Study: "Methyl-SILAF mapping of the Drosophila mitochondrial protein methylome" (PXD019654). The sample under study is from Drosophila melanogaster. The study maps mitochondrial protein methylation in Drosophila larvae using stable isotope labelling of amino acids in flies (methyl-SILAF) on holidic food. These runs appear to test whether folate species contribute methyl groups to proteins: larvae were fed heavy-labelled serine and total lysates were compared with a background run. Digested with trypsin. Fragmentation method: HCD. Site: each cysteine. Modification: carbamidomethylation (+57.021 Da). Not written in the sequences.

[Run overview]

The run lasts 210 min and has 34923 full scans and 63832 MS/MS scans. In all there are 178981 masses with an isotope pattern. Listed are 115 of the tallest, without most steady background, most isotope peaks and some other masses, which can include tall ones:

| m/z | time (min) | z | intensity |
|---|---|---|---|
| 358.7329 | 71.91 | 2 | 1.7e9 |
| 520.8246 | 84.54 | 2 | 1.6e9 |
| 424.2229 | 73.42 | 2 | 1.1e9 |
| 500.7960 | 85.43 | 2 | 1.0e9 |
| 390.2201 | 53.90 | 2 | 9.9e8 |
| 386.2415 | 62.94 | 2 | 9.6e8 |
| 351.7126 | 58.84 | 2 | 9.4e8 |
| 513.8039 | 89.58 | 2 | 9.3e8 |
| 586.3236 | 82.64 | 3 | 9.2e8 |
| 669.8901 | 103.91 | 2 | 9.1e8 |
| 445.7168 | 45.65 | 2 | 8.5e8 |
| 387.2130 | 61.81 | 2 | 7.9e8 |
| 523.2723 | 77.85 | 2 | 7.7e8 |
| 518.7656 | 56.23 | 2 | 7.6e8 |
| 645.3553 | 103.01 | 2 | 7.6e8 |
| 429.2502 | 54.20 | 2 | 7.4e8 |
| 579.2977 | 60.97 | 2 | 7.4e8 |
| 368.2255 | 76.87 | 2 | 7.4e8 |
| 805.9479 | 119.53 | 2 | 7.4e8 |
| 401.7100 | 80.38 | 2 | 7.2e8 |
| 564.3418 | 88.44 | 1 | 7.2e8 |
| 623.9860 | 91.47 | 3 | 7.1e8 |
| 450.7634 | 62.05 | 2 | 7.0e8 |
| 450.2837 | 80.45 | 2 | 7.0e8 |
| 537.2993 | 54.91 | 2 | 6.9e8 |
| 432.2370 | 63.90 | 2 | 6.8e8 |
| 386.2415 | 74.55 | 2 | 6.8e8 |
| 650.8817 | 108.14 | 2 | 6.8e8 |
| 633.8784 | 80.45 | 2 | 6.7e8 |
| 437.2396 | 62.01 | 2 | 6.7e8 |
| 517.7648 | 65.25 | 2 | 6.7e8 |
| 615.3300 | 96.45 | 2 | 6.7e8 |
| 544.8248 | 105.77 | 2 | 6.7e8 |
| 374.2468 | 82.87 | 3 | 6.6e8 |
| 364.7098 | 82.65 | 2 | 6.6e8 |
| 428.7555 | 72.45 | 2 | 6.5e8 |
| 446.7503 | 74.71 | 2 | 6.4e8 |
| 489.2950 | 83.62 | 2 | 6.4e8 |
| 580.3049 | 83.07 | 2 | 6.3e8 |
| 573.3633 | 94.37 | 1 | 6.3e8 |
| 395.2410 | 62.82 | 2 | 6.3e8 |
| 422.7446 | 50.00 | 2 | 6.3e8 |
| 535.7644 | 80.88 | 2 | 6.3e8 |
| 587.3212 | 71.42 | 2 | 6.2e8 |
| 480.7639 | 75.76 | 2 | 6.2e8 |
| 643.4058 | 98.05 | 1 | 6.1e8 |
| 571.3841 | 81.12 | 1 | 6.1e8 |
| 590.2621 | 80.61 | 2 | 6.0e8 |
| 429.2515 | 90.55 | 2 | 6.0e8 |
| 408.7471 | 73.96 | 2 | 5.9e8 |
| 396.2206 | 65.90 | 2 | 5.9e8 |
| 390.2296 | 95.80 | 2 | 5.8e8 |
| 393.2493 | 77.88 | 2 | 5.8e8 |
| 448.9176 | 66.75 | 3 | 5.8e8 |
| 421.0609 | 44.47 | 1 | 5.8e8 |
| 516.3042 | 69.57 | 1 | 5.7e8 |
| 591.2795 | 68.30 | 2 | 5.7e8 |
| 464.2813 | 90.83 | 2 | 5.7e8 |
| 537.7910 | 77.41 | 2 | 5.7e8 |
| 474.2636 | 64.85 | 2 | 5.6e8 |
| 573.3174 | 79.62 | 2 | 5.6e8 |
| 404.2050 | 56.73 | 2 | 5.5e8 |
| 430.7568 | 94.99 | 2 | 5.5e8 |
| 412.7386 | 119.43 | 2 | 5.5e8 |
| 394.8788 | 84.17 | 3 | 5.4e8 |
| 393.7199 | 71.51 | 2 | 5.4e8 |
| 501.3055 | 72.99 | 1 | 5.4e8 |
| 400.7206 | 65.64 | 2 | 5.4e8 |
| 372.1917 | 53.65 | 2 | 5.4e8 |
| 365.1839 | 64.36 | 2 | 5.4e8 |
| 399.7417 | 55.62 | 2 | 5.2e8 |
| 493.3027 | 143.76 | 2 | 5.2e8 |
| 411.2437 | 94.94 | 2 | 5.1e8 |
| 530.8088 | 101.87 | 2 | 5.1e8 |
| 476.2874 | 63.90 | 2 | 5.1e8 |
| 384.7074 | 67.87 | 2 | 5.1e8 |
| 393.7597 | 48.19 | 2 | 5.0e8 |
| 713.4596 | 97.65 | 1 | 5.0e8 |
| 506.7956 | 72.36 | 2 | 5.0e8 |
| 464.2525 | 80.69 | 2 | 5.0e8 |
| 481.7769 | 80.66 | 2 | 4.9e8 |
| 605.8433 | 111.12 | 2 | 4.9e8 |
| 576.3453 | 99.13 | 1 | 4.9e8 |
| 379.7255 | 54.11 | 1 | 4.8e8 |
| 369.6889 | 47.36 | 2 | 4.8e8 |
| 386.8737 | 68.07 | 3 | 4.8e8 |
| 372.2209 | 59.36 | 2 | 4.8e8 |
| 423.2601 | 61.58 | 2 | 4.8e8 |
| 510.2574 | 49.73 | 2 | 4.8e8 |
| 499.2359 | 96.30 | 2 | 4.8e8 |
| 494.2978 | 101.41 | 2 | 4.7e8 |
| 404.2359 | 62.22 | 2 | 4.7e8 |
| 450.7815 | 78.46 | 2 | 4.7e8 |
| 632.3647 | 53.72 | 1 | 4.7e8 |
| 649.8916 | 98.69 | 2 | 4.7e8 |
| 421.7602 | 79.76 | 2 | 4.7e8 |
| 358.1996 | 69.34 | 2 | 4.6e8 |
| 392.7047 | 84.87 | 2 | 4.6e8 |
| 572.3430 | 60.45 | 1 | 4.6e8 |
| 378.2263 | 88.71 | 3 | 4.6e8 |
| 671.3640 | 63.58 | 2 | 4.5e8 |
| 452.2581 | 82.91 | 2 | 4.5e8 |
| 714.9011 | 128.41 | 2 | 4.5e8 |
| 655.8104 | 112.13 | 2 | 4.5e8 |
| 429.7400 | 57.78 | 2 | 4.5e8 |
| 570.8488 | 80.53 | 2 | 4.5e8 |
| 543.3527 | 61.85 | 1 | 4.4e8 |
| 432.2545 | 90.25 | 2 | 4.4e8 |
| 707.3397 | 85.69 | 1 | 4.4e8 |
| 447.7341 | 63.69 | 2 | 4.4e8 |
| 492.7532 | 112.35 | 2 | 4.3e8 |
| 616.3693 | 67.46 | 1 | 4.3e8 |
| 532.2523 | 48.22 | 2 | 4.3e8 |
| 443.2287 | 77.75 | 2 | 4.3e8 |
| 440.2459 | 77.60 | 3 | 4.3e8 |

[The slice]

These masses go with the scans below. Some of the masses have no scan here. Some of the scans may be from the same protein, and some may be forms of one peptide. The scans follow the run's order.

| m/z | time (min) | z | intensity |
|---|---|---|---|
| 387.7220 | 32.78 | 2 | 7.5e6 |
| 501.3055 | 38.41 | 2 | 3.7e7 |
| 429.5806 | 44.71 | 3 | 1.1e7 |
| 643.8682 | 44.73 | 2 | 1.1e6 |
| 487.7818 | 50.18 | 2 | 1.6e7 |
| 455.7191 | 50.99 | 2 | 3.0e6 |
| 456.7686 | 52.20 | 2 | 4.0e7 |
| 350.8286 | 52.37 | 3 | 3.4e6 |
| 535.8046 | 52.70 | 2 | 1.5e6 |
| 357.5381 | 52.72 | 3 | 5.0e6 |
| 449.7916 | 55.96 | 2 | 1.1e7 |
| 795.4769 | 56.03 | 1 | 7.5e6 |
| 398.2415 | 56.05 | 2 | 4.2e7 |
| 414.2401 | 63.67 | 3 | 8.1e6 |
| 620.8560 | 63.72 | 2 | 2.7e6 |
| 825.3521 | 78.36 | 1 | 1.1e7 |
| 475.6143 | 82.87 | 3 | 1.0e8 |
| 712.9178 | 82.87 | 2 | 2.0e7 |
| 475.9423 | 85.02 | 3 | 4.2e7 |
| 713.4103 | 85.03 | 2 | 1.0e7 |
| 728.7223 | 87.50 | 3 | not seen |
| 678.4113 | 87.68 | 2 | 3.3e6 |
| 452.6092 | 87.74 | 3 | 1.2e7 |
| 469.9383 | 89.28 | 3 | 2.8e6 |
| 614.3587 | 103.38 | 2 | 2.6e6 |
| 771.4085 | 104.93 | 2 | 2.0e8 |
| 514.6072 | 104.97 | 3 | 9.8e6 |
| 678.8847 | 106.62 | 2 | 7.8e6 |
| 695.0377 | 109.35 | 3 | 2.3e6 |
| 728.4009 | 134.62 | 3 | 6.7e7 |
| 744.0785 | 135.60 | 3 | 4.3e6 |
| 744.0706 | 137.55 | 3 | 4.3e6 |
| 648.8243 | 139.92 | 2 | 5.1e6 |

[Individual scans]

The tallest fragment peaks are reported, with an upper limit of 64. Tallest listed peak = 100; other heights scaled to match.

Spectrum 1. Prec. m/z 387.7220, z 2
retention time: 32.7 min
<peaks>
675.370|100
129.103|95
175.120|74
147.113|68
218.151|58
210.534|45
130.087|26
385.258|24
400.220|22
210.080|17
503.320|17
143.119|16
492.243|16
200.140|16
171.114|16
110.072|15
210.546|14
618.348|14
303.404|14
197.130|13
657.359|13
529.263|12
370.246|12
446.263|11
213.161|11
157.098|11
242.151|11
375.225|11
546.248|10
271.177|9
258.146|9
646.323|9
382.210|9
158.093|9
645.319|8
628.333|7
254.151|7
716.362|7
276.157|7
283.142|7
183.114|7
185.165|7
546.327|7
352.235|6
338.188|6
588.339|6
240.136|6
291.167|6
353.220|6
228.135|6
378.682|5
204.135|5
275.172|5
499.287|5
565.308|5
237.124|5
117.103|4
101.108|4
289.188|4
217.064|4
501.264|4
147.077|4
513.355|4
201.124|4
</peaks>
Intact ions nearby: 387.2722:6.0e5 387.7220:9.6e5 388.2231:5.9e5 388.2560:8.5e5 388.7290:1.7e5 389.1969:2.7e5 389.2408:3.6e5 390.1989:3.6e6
Peptide: VGDKVEK
Probability correct: 99%
Also possible: none
Peak assignments: y6 at 675.370; a2 at 129.103; y1 at 147.113; y1-NH3 at 130.087; b4 at 400.220; y4 at 503.320; y5 at 618.348; y6-H2O at 657.359; b2 at 157.098; y3 at 375.225; y2-H2O at 258.146; b4-H2O at 382.210; b6 at 628.333; y2 at 276.157; y6++ at 338.188; b5 at 499.287; immonium K at 101.108

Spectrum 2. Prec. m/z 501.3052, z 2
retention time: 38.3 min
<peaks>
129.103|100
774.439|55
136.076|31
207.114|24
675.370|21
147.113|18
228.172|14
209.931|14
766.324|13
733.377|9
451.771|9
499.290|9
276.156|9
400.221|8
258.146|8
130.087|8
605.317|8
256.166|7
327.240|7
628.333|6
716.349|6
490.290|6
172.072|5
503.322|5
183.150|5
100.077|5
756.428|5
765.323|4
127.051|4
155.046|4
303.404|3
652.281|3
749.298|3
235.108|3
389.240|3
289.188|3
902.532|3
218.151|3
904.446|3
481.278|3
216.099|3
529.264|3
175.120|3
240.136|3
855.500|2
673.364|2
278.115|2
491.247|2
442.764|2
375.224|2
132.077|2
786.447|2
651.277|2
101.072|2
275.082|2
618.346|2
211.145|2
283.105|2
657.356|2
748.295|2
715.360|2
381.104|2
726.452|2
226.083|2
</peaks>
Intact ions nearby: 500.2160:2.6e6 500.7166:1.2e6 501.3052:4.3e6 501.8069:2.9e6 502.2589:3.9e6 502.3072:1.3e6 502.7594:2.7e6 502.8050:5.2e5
Compared with scan 1, this peptide measures about 227.17 Da heavier. Recurring here: scan 1's y1, y2, y3, y4, y5 and y6. Shifted by that mass, divided by the ion's charge: that scan's b5 to 726.452 (b7 here), b6 to 855.500 (b8 here), y6++ to 451.771 (y8++ here).
Peptide: VKVGDKVEK
Probability correct: 99%
Also possible: none
Peak assignments: y1-H2O at 129.103; y7 at 774.439; y6 at 675.370; y1 at 147.113; b2 at 228.172; y8++ at 451.771; b5 at 499.290; y2 at 276.156; KVGD internal at 400.221; y2-H2O at 258.146; y1-NH3 at 130.087; b3 at 327.240; y4 at 503.322; y7-H2O at 756.428; y8 at 902.532; b5-H2O at 481.278; b8 at 855.500; y8-H2O++ at 442.764; y3 at 375.224; y5 at 618.346; b2-NH3 at 211.145; y6-H2O at 657.356; b7 at 726.452

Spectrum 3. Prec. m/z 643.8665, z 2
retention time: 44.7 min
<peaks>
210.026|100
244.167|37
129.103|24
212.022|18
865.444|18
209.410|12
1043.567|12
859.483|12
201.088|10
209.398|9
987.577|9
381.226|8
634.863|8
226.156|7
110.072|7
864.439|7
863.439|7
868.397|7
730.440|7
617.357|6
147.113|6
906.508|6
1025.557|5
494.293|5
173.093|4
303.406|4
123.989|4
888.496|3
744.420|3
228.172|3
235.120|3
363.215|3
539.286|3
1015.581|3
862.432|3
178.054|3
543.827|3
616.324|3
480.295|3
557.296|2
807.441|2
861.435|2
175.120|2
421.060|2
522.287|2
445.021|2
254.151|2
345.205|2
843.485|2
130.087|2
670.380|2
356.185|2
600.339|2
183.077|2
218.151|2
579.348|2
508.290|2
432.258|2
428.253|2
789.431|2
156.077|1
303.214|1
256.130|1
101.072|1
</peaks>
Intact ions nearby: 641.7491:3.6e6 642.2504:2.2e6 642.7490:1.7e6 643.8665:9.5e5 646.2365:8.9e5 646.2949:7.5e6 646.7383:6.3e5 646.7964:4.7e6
Peptide: EAVKEIHVHPK
Probability correct: 99%
Also possible: none
Peak assignments: y2 at 244.167; y1-H2O at 129.103; b9 at 1043.567; y7 at 859.483; b2 at 201.088; y8 at 987.577; y3 at 381.226; prec-H2O++ at 634.863; y2-H2O at 226.156; immonium H at 110.072; y6 at 730.440; y5 at 617.357; y1 at 147.113; b8 at 906.508; b9-H2O at 1025.557; y8++ at 494.293; a2 at 173.093; b8-H2O at 888.496; y3-H2O at 363.215; b5-H2O at 539.286; y9++ at 543.827; y4 at 480.295; b5 at 557.296; b7 at 807.441; b9++ at 522.287; y1-NH3 at 130.087; b6 at 670.380; b2-H2O at 183.077; y10++ at 579.348; KEIH internal at 508.290; b4 at 428.253; b7-H2O at 789.431

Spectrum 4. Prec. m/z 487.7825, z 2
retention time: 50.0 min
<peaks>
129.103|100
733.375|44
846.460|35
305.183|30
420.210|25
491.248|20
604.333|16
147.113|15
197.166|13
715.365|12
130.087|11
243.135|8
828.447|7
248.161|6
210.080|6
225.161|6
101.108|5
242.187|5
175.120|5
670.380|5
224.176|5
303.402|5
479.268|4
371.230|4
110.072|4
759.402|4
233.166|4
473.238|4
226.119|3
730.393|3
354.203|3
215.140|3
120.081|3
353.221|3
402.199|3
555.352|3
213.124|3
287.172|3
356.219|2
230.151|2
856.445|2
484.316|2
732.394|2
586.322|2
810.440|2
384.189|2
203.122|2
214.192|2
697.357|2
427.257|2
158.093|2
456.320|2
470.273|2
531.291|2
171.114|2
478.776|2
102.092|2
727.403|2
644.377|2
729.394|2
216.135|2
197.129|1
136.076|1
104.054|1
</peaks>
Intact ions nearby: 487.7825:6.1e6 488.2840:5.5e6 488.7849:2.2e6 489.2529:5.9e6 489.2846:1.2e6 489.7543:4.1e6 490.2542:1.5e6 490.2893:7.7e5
Peptide: KLEIAN(deam)GTK
Probability correct: 99%
Also possible: none
Peak assignments: y1-H2O at 129.103; y7 at 733.375; y8 at 846.460; y3 at 305.183; y4 at 420.210; y5 at 491.248; y6 at 604.333; y1 at 147.113; y7-H2O at 715.365; y1-NH3 at 130.087; LE internal at 243.135; b8 at 828.447; y2 at 248.161; b2-NH3 at 225.161; a1 at 101.108; b2 at 242.187; b6 at 670.380; b2-H2O at 224.176; prec-NH3++ at 479.268; b3 at 371.230; y5-H2O at 473.238; b3-NH3 at 354.203; LE-CO internal at 215.140; b3-H2O at 353.221; y4-H2O at 402.199; b5 at 555.352; y3-H2O at 287.172; LEI internal at 356.219; y2-H2O at 230.151; b4 at 484.316; y6-H2O at 586.322; b8-H2O at 810.440; a2 at 214.192; LEIA internal at 427.257; a4 at 456.320; prec-H2O++ at 478.776; b7 at 727.403

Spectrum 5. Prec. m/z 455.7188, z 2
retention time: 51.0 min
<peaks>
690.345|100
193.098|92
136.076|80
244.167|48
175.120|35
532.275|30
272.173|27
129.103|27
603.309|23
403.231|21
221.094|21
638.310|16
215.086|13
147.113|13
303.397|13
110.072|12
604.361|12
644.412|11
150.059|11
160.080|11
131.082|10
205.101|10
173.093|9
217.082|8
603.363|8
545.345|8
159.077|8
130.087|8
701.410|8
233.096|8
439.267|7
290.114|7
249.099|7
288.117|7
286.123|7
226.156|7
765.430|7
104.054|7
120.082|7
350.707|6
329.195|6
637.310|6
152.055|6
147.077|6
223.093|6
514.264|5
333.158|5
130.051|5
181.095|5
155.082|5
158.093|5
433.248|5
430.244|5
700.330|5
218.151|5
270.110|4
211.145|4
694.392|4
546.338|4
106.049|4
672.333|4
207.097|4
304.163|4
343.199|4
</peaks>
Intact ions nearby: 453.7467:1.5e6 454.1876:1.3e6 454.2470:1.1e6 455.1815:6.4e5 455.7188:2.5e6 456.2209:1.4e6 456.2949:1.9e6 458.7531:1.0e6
Peptide: GYSAEVER
Probability correct: 99%
Also possible: none
Peak assignments: y6 at 690.345; a2 at 193.098; immonium Y at 136.076; y1 at 175.120; y4 at 532.275; y5 at 603.309; y3 at 403.231; b2 at 221.094; SA-CO internal at 131.082; SA internal at 159.077; b3-H2O at 290.114; y4-H2O at 514.264; y1-NH3 at 158.093; y6-H2O at 672.333; y2 at 304.163

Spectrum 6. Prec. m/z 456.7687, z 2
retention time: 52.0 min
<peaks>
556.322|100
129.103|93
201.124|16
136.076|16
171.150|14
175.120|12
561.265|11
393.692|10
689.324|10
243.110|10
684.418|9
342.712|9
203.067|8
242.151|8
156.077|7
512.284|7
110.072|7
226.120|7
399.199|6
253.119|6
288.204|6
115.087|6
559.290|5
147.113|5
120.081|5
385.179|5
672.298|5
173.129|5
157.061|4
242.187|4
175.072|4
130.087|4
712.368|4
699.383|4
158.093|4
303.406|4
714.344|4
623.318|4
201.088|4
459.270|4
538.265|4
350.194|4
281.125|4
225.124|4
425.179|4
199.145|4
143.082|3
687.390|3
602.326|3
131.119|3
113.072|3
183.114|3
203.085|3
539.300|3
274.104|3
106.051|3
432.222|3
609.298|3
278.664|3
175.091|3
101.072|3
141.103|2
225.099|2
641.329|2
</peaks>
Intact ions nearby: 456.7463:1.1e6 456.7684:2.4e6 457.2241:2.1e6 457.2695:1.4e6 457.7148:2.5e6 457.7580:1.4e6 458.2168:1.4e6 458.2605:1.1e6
Peptide: DLKPNGIR
Probability correct: 98%
Also possible: none
Peak assignments: y5 at 556.322; a2 at 201.124; y1 at 175.120; y6 at 684.418; y6++ at 342.712; y2 at 288.204; y1-NH3 at 158.093; y4 at 459.270; y5-NH3 at 539.300; y5++ at 278.664

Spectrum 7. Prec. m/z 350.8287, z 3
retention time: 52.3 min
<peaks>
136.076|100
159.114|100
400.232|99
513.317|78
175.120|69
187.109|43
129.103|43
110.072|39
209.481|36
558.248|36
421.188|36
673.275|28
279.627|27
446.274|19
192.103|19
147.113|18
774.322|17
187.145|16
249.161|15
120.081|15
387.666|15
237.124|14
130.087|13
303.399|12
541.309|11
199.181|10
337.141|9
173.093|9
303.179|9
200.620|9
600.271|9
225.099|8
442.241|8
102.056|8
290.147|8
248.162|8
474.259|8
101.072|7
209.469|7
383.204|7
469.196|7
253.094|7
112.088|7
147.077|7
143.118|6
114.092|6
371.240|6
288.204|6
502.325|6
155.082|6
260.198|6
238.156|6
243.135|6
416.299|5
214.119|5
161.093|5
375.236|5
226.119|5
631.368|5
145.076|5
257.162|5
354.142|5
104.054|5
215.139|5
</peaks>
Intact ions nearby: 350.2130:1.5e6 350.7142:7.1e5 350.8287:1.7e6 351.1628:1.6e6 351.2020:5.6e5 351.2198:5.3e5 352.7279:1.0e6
Peptide: LYTDHMDR
Probability correct: 99%
Also possible: none
Peak assignments: immonium Y at 136.076; y1 at 175.120; immonium H at 110.072; y4 at 558.248; y3 at 421.188; y5 at 673.275; y4++ at 279.627; y6 at 774.322; a2 at 249.161; y6++ at 387.666; y5++ at 337.141; y2 at 290.147; y7++ at 469.196; immonium R-NH3 at 112.088; TDH internal at 354.142; immonium M at 104.054

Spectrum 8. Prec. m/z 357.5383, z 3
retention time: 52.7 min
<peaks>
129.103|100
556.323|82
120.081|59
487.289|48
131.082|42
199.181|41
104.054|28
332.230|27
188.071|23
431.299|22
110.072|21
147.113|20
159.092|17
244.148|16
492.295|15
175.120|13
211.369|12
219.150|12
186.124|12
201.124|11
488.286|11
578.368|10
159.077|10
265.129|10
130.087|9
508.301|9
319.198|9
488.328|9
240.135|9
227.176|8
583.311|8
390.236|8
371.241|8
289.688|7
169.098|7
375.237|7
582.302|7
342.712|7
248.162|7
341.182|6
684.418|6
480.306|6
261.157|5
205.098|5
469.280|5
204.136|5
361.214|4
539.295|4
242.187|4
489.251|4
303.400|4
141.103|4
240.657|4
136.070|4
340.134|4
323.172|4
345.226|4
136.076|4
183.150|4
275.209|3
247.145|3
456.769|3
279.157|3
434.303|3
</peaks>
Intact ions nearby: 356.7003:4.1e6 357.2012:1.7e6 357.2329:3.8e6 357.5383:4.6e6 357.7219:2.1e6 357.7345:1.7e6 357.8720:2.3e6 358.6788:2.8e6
Against scan 6, this peptide measures about 158.07 Da heavier. The peaks in common include that scan's y1, y5, y6 and y6++.
Peptide: SADLKPNGIR
Probability correct: 99%
Also possible: none
Peak assignments: y5 at 556.323; a2 at 131.082; y1 at 175.120; b2 at 159.077; y6++ at 342.712; y6 at 684.418; y5-NH3 at 539.295; y3 at 345.226; y8++ at 456.769

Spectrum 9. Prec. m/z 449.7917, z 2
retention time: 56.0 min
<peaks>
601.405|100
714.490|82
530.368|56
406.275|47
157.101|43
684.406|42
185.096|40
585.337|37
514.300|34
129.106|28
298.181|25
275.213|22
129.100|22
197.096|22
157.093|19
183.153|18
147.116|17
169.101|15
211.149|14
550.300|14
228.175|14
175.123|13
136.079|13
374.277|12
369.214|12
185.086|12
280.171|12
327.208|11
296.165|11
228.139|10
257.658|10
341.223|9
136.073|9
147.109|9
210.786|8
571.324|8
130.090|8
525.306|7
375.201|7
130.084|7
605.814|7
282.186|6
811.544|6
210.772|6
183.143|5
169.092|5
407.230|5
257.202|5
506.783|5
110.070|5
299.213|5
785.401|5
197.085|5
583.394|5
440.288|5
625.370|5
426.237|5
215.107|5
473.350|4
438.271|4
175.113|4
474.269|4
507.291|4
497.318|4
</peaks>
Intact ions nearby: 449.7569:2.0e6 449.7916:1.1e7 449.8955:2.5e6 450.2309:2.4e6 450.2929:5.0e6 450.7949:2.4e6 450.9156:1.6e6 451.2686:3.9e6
Peptide: SPLAGVVKK
Probability correct: 99%
Also possible: none
Peak assignments: y6 at 601.405; y7 at 714.490; y5 at 530.368; y8++ at 406.275; b3 at 298.181; y2 at 275.213; y3 at 374.277; b4 at 369.214; b6 at 525.306; y8 at 811.544; b5 at 426.237; y4 at 473.350; PLAGV internal at 438.271; b6-H2O at 507.291

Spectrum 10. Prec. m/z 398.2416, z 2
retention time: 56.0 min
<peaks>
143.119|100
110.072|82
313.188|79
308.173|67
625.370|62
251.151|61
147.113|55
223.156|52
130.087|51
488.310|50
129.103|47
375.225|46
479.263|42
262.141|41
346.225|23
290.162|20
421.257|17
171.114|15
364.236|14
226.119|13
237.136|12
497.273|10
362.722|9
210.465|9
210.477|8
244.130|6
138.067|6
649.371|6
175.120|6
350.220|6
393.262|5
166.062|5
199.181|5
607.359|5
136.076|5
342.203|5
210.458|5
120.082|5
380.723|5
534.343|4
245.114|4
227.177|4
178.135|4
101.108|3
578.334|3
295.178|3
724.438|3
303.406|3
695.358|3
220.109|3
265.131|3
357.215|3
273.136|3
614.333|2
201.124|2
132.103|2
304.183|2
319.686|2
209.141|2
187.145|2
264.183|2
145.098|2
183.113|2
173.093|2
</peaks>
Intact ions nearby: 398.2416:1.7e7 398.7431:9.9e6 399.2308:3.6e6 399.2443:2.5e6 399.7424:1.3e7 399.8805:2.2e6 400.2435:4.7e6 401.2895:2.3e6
Peptide: AVHILDK
Probability correct: 99%
Also possible: none
Peak assignments: a2 at 143.119; immonium H at 110.072; y5++ at 313.188; b3 at 308.173; y5 at 625.370; HI internal at 251.151; y1 at 147.113; HI-CO internal at 223.156; y1-NH3 at 130.087; y4 at 488.310; y1-H2O at 129.103; y3 at 375.225; HILD internal at 479.263; y2 at 262.141; b3-H2O at 290.162; b4 at 421.257; b2 at 171.114; HIL internal at 364.236; VH internal at 237.136; y6++ at 362.722; y2-H2O at 244.130; b6 at 649.371; VHI internal at 350.220; a4 at 393.262; IL-CO internal at 199.181; y5-H2O at 607.359; ILD internal at 342.203; b5 at 534.343; y2-NH3 at 245.114; IL internal at 227.177; immonium K at 101.108; y6 at 724.438; y3-H2O at 357.215; y5-H2O++ at 304.183; VH-CO internal at 209.141

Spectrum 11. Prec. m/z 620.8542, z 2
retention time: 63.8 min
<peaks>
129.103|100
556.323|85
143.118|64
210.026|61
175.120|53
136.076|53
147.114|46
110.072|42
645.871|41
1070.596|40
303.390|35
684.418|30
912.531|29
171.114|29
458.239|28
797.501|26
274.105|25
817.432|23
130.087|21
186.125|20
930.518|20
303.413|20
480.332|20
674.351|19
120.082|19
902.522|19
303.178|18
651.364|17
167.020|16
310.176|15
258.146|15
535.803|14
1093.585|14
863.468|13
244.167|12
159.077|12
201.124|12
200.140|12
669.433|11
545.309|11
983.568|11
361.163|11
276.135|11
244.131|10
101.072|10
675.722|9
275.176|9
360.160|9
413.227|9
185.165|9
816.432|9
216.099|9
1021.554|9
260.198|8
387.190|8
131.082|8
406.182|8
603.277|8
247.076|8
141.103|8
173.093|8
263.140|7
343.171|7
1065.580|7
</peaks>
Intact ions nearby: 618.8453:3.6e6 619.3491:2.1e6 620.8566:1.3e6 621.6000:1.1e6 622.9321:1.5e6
Relative to scan 8, this peptide measures about 170.10 Da heavier. The peaks in common include that scan's y1, y5 and y6.
Peptide: AVSADLKPNGIR
Probability correct: 99%
Also possible: none
Peak assignments: y5 at 556.323; a2 at 143.118; y1 at 175.120; y10 at 1070.596; y6 at 684.418; y8 at 912.531; b2 at 171.114; y7 at 797.501; SAD internal at 274.105; b3 at 258.146; y10++ at 535.803; y9 at 983.568; SADL internal at 387.190

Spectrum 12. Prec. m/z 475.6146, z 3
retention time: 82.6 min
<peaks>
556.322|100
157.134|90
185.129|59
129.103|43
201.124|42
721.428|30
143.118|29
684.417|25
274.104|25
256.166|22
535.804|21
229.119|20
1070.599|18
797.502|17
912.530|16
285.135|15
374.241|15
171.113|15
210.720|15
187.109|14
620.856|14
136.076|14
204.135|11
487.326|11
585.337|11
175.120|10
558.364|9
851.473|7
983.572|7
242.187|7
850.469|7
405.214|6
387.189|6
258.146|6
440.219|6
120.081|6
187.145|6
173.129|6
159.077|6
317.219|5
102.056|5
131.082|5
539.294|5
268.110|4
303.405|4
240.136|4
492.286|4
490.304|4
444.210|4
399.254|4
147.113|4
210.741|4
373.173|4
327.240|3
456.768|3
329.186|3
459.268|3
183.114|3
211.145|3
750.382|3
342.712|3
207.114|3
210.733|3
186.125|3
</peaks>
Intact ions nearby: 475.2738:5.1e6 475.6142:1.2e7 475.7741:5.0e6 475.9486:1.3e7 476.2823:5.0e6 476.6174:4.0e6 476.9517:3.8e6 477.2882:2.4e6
Relative to scan 11, this peptide measures about 184.13 Da heavier. Recurring here: that scan's y1, y5, y6, y7, y8, y9, y10 and y10++.
Peptide: ALAVSADLKPNGIR
Probability correct: 99%
Also possible: none
Peak assignments: y5 at 556.322; a2 at 157.134; b2 at 185.129; DL-CO internal at 201.124; AV-CO internal at 143.118; y6 at 684.417; SAD internal at 274.104; b3 at 256.166; y10++ at 535.804; DL internal at 229.119; y10 at 1070.599; y7 at 797.502; y8 at 912.530; AV internal at 171.113; VS internal at 187.109; y12++ at 620.856; y11++ at 585.337; y1 at 175.120; y9 at 983.572; LK internal at 242.187; SADL internal at 387.189; AVS internal at 258.146; SA internal at 159.077; SA-CO internal at 131.082; y5-NH3 at 539.294; AVS-H2O internal at 240.136; y9++ at 492.286; y7++ at 399.254; VSAD internal at 373.173; y8++ at 456.768; AVSA internal at 329.186; y4 at 459.268; y6++ at 342.712

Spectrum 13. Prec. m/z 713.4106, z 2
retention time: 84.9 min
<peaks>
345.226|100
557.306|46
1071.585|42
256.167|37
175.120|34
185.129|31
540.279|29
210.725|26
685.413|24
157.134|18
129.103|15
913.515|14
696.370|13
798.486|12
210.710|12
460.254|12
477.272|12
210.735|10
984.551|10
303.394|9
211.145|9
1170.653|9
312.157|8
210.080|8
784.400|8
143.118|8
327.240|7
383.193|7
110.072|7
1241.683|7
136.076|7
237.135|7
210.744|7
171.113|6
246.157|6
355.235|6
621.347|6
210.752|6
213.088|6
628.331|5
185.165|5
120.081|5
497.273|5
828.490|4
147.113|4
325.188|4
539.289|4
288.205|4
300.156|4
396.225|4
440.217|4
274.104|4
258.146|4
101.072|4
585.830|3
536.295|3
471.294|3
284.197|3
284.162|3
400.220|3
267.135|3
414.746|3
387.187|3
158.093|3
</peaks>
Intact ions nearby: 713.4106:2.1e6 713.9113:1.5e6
Against scan 12, the neutral mass is about 0.98 Da heavier. The peaks in common include that scan's b2, b3 and y1. Moved by the same mass: that scan's y4 to 460.254, y5 to 557.306, y7 to 798.486, y8 to 913.515, y9 to 984.551.
Peptide: ALAVSADLKPN(deam)GIR
Probability correct: 99%
Also possible: none
Peak assignments: y3 at 345.226; y5 at 557.306; y10 at 1071.585; b3 at 256.167; y1 at 175.120; b2 at 185.129; y5-NH3 at 540.279; a2 at 157.134; y8 at 913.515; y7 at 798.486; y4 at 460.254; y9 at 984.551; y11 at 1170.653; AV-CO internal at 143.118; a4 at 327.240; PN(deam)GI internal at 383.193; y12 at 1241.683; AV internal at 171.113; b4 at 355.235; y12++ at 621.347; PN(deam) internal at 213.088; b7 at 628.331; y2 at 288.205; ADL internal at 300.156; SAD internal at 274.104; AVS internal at 258.146; y11++ at 585.830; y10++ at 536.295; LAV internal at 284.197; SADL internal at 387.187; y1-NH3 at 158.093

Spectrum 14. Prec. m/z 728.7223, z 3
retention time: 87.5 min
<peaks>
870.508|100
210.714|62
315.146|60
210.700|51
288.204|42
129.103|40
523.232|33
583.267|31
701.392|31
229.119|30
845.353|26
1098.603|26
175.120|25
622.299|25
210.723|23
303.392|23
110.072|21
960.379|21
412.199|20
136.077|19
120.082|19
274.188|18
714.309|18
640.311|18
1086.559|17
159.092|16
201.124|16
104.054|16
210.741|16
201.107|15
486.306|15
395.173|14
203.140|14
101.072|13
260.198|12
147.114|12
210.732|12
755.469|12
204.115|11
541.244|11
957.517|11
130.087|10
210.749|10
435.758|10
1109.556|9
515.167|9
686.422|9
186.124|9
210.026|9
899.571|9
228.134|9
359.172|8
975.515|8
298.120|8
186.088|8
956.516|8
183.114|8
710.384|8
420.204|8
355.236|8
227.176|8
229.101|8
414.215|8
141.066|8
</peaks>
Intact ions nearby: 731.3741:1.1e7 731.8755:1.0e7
Peptide: ANKSNKSEVGAPMPGTVIDIR
Probability correct: 85%
Also possible: none
Peak assignments: y8 at 870.508; y2 at 288.204; y10 at 1098.603; y1 at 175.120; b11 at 1086.559; immonium M at 104.054; y8++ at 435.758; VGA internal at 228.134; b2 at 186.088

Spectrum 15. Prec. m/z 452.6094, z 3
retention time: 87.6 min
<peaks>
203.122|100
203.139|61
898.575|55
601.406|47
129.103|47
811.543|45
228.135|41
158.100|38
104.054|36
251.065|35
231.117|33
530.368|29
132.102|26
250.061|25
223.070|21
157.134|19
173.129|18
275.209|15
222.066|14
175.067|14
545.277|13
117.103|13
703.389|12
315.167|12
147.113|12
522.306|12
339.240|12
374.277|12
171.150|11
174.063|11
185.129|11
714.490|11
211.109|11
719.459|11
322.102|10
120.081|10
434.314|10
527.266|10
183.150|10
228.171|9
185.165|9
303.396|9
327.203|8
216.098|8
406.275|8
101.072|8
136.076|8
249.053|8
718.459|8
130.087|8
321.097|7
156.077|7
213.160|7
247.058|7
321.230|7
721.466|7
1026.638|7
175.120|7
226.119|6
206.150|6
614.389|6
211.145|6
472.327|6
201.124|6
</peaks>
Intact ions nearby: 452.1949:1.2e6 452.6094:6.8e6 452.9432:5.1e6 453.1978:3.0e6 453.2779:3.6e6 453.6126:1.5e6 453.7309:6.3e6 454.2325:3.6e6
Relative to scan 9, the neutral mass is about 457.24 Da heavier. Recurring here: scan 9's y2, y3, y5, y6, y7, y8 and y8++.
Peptide: MVVQSPLAGVVKK
Probability correct: 99%
Also possible: none
Peak assignments: a2 at 203.122; y9 at 898.575; y6 at 601.406; y1-H2O at 129.103; y8 at 811.543; AGV internal at 228.135; immonium M at 104.054; b2 at 231.117; y5 at 530.368; y2 at 275.209; b5 at 545.277; VQS internal at 315.167; y1 at 147.113; y3 at 374.277; y7 at 714.490; b5-H2O at 527.266; VVQ internal at 327.203; y8++ at 406.275; immonium Q at 101.072; y1-NH3 at 130.087; y10 at 1026.638

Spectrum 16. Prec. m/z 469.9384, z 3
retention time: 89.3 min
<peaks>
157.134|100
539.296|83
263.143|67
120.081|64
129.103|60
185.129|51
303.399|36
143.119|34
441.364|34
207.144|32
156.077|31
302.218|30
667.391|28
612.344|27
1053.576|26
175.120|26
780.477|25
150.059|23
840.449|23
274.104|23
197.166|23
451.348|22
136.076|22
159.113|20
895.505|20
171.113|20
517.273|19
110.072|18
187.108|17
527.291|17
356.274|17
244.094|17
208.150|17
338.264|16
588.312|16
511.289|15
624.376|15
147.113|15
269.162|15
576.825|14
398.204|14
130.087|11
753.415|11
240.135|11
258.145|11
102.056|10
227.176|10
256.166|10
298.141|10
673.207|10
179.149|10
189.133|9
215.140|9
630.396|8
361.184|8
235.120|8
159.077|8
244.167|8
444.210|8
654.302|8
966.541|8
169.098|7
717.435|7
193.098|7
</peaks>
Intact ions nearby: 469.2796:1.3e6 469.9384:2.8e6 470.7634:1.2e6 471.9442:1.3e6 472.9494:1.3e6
Compared with scan 12, the neutral mass is about 17.03 Da lighter. Shared peaks include scan 12's b2, b3 and y1. Moved by the same mass: that scan's y5 to 539.296, y6 to 667.391, y7 to 780.477, y8 to 895.505, y9 to 966.541.
Peptide: ALAVSADLKPN(-nh3)GIR
Probability correct: 70%
Also possible: none
Peak assignments: a2 at 157.134; y5 at 539.296; b2 at 185.129; y6 at 667.391; y12++ at 612.344; y10 at 1053.576; y1 at 175.120; y7 at 780.477; SAD internal at 274.104; y8 at 895.505; y10++ at 527.291; y11++ at 576.825; AVS-H2O internal at 240.135; AVS internal at 258.145; b3 at 256.166; y9 at 966.541

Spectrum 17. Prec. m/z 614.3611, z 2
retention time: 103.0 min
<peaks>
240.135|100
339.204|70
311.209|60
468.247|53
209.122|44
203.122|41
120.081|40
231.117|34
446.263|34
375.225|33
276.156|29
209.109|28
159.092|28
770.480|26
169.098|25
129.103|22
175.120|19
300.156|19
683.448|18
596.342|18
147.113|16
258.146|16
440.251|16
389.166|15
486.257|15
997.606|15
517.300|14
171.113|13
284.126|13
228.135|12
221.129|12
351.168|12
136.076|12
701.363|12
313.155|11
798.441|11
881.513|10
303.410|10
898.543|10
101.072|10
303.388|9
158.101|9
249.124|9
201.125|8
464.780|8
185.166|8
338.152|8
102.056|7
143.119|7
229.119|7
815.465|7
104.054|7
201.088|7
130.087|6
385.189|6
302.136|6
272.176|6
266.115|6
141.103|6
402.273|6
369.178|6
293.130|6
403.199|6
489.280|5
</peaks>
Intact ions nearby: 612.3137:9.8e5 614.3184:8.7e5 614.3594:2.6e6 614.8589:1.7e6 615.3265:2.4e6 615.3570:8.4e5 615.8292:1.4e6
Against scan 15, the neutral mass is about 128.10 Da lighter. Shared peaks include that scan's b2 and y1. Shifted by that mass: scan 15's y5 to 402.273 (y4 here), y8 to 683.448 (y7 here), y9 to 770.480 (y8 here), y10 to 898.543 (y9 here).
Peptide: MVVQSPLAGVVK
Probability correct: 99%
Also possible: none
Peak assignments: a2 at 203.122; b2 at 231.117; y8 at 770.480; y1-H2O at 129.103; y7 at 683.448; y1 at 147.113; y10 at 997.606; y9-NH3 at 881.513; y9 at 898.543; immonium Q at 101.072; immonium M at 104.054; y1-NH3 at 130.087; y4 at 402.273

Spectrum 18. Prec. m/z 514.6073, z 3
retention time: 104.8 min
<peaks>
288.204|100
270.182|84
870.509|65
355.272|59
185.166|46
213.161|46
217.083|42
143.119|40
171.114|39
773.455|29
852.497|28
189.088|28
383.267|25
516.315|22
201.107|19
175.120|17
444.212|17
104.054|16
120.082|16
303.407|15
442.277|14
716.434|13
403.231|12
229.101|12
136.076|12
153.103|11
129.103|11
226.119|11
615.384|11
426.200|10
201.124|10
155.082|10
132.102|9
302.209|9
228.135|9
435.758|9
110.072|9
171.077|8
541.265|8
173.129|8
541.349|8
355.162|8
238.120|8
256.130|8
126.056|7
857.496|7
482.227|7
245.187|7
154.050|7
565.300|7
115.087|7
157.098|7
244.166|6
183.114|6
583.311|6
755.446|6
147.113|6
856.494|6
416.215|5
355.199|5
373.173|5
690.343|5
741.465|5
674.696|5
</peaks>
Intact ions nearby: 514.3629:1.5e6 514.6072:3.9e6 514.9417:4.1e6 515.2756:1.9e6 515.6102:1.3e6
Compared with scan 14, the neutral mass is about 642.35 Da lighter. Recurring here: that scan's y1, y2, y8 and y8++. Shifted by that mass: scan 14's b11 to 444.212 (b5 here).
Peptide: SEVGAPMPGTVIDIR
Probability correct: 99%
Also possible: none
Peak assignments: y2 at 288.204; y8 at 870.509; VI-CO internal at 185.166; VI internal at 213.161; b2 at 217.083; y7 at 773.455; y8-H2O at 852.497; a2 at 189.088; y4 at 516.315; PM-CO internal at 201.107; y1 at 175.120; b5 at 444.212; immonium M at 104.054; y6 at 716.434; y3 at 403.231; PM internal at 229.101; VG-CO internal at 129.103; GAP internal at 226.119; y5 at 615.384; b5-H2O at 426.200; TV internal at 201.124; PG internal at 155.082; VGA internal at 228.135; y8++ at 435.758; b6 at 541.265; TV-CO internal at 173.129; b4-H2O at 355.162; PGT-H2O internal at 238.120; PGT internal at 256.130; VG internal at 157.098; TV-H2O internal at 183.114; PGTVID internal at 583.311; y7-H2O at 755.446; a5 at 416.215; PGTV internal at 355.199; b4 at 373.173

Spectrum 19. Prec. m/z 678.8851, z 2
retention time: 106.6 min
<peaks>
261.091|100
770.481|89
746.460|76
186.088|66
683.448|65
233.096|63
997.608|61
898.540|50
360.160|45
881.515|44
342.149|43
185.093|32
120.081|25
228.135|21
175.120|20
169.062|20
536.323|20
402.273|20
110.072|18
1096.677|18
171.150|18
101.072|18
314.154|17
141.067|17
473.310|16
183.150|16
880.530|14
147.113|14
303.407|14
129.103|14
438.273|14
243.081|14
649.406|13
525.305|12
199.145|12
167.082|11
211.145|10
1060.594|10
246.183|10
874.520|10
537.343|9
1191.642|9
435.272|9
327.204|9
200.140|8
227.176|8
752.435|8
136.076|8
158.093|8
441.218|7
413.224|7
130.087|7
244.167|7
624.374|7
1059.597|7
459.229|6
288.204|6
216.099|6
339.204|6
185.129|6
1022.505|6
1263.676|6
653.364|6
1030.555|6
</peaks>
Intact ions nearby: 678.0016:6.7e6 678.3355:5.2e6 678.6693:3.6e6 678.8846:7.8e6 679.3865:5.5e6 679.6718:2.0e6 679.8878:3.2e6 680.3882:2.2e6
Against scan 17, the neutral mass is about 129.05 Da heavier. The peaks in common include scan 17's y1, y4, y7, y8, y9 and y10. Shifted by that mass: that scan's b2 to 360.160 (b3 here).
Peptide: EMVVQSPLAGVVK
Probability correct: 99%
Also possible: none
Peak assignments: b2 at 261.091; y8 at 770.481; y7 at 683.448; a2 at 233.096; y10 at 997.608; y9 at 898.540; b3 at 360.160; y9-NH3 at 881.515; b3-H2O at 342.149; SP internal at 185.093; VQ internal at 228.135; y4 at 402.273; y11 at 1096.677; VV-CO internal at 171.150; immonium Q at 101.072; y5 at 473.310; PL-CO internal at 183.150; y9-H2O at 880.530; y1 at 147.113; y1-H2O at 129.103; PLAGV internal at 438.273; b2-H2O at 243.081; VV internal at 199.145; SP-H2O internal at 167.082; PL internal at 211.145; y2 at 246.183; PLAGVV internal at 537.343; VVQ internal at 327.204; VQ-CO internal at 200.140; b4-H2O at 441.218; y1-NH3 at 130.087; b4 at 459.229; QS internal at 216.099; PLAG internal at 339.204; LA internal at 185.129

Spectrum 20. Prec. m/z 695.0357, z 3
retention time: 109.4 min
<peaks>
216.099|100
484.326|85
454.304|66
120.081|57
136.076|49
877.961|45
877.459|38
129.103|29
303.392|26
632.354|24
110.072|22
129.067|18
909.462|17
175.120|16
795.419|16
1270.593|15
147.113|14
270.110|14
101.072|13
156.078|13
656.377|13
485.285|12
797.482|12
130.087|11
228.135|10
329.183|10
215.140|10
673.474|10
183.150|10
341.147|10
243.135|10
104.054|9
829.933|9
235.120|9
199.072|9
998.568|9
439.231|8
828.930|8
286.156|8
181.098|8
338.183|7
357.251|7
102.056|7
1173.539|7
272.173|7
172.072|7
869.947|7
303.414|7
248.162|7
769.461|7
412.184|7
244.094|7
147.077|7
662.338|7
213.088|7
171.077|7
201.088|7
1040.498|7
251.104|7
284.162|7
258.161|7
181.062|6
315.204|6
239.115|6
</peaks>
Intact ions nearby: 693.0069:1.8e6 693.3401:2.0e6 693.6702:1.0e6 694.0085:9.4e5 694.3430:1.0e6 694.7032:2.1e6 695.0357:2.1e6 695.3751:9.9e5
Peptide: TNLPPYNHFTQIGDPVLR via the M+1 peak
Probability correct: 90%
Also possible: none
Peak assignments: b2 at 216.099; y4 at 484.326; immonium F at 120.081; immonium Y at 136.076; y15++ 13C at 877.961; y15++ at 877.459; immonium H at 110.072; y1 at 175.120; GDP internal at 270.110; immonium Q at 101.072; y6 at 656.377; NL internal at 228.135; b3 at 329.183; b2-NH3 at 199.072; y9 at 998.568; y14++ at 828.930; y7 at 769.461; DP internal at 213.088

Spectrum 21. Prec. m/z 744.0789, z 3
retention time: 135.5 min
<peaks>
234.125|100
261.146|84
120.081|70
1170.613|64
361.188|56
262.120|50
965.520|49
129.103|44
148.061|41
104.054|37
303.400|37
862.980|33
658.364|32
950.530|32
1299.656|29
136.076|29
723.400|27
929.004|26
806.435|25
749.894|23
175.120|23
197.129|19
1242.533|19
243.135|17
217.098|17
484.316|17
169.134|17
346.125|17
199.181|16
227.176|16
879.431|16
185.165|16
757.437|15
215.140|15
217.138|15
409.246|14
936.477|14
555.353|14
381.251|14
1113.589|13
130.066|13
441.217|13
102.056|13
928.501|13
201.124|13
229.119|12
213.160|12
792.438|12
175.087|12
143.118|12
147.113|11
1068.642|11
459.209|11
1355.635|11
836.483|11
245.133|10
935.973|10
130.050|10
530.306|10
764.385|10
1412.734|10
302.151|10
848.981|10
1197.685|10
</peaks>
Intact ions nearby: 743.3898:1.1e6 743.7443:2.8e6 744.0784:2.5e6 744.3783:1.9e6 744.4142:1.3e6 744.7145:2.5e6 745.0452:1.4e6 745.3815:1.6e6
Peptide: KLEIANGTKLEGEDLIMIIE via the M+1 peak
Probability correct: 99%
Also possible: none
Peak assignments: y2 at 261.146; y1 at 148.061; immonium M at 104.054; b16++ at 862.980; b17++ 13C at 929.004; b15++ at 806.435; b14++ at 749.894; y2-H2O at 243.135; b4 at 484.316; b5 at 555.353; immonium E at 102.056; b17++ at 928.501; b10 at 1068.642; y1-H2O at 130.050; b11 at 1197.685

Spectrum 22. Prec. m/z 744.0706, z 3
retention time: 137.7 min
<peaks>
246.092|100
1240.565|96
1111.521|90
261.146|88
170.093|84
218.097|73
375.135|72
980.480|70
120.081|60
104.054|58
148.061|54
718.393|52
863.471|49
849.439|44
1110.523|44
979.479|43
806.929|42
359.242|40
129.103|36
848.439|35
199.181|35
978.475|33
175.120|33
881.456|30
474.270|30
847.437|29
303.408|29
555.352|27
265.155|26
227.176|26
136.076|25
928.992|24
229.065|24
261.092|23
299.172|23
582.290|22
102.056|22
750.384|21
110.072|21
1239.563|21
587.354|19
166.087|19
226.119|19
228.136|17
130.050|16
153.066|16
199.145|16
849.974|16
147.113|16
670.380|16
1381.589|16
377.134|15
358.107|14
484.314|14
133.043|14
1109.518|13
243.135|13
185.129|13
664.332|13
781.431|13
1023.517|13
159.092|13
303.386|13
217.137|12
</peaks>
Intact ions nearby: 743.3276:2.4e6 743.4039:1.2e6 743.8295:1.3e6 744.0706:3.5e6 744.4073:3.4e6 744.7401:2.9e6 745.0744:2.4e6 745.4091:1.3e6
Compared with scan 4, the neutral mass is about 1255.64 Da heavier. Shared peaks include that scan's b4, b5 and b6.
Peptide: KLEIAN(deam)GTKLEGEDLIMIIE
Probability correct: 90%
Also possible: none
Peak assignments: y2 at 261.146; immonium M at 104.054; y1 at 148.061; b16++ at 863.471; b15++ at 806.929; b5 at 555.352; b17++ at 928.992; immonium E at 102.056; b14++ at 750.384; y1-H2O at 130.050; b6 at 670.380; b4 at 484.314; y2-H2O at 243.135

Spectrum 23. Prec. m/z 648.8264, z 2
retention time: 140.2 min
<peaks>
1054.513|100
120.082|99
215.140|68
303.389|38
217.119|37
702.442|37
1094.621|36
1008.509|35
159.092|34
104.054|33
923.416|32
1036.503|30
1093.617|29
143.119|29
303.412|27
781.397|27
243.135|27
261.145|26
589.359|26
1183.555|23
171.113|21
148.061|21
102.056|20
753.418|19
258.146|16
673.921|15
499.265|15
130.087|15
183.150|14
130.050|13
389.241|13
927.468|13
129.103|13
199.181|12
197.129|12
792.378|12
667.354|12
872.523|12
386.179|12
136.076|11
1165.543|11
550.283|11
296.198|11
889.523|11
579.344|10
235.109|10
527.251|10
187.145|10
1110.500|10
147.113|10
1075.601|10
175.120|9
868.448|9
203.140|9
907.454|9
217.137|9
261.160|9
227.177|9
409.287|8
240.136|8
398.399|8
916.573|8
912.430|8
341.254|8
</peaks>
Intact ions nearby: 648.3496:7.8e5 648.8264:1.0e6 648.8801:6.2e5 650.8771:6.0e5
Peptide: LEGEDLIMIIE with a sodium ion in place of a proton (+21.982 Da); the site is not settled
Probability correct: 90%
Also possible: none
Peak assignments: y9 at 1054.513; a2 at 215.140; a9 at 1008.509; immonium M at 104.054; b8 at 923.416; b9 at 1036.503; b2 at 243.135; y2 at 261.145; y10 at 1183.555; y1 at 148.061; immonium E at 102.056; y1-H2O at 130.050; b7 at 792.378; y10-H2O at 1165.543; y7 at 868.448

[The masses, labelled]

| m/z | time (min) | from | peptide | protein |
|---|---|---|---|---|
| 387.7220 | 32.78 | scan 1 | VGDKVEK | Pcb |
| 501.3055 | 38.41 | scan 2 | VKVGDKVEK | Pcb |
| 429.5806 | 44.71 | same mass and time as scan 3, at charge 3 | EAVKEIHVHPK | Pcb |
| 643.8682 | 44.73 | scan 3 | EAVKEIHVHPK | Pcb |
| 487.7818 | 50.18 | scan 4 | KLEIAN(deam)GTK | Pcb |
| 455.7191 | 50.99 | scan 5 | GYSAEVER | Peptide deformylase (Q9VGY2) |
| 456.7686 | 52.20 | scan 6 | DLKPNGIR | Pcb |
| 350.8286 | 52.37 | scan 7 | LYTDHMDR | Peptide deformylase (Q9VGY2) |
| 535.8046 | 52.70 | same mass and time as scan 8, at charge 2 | SADLKPNGIR | Pcb |
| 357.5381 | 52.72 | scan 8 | SADLKPNGIR | Pcb |
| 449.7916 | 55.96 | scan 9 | SPLAGVVKK | Pcb |
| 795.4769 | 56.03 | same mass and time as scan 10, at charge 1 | AVHILDK | Pcb |
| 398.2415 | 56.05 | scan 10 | AVHILDK | Pcb |
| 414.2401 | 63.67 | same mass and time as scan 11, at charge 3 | AVSADLKPNGIR | Pcb |
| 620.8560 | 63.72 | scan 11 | AVSADLKPNGIR | Pcb |
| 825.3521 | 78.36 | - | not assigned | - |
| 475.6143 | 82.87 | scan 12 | ALAVSADLKPNGIR | Pcb |
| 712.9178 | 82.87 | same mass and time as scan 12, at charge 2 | ALAVSADLKPNGIR | Pcb |
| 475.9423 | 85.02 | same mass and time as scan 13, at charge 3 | ALAVSADLKPN(deam)GIR | Pcb |
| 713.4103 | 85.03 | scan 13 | ALAVSADLKPN(deam)GIR | Pcb |
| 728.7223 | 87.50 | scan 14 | ANKSNKSEVGAPMPGTVIDIR | Pcb |
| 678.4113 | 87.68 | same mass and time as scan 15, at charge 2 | MVVQSPLAGVVKK | Pcb |
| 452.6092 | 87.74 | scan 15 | MVVQSPLAGVVKK | Pcb |
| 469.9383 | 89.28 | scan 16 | ALAVSADLKPN(-nh3)GIR (uncertain) | Pcb, if the peptide is right |
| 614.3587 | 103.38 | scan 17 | MVVQSPLAGVVK | Pcb |
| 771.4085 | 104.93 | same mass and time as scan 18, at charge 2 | SEVGAPMPGTVIDIR | Pcb |
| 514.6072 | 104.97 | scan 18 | SEVGAPMPGTVIDIR | Pcb |
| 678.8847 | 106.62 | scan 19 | EMVVQSPLAGVVK | Pcb |
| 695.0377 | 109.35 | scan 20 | TNLPPYNHFTQIGDPVLR via the M+1 peak | Peptide deformylase (Q9VGY2) |
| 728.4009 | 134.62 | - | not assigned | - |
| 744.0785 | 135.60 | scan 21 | KLEIANGTKLEGEDLIMIIE via the M+1 peak | Pcb |
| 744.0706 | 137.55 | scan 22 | KLEIAN(deam)GTKLEGEDLIMIIE | Pcb |
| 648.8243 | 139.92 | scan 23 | LEGEDLIMIIE with a sodium ion in place of a proton (+21.982 Da) (unlocalised) | Pcb |

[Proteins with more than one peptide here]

- Scans 1, 2, 3, 4, 6, 8, 9, 10, 11, 12, 13, 14, 15, 17, 18, 19, 21, 22 and 23: 17 peptides of Pyruvate carboxylase (Pcb, Q0E9E2). These scans cover residues 1080-1093, 1105-1152 and 1165-1197 of its 1197 residues. Scan 16 may belong here too.
- Scans 5, 7 and 20: 3 peptides of Peptide deformylase (CG6482, Q9VGY2). These scans cover residues 43-60, 161-168 and 207-214 of its 238 residues.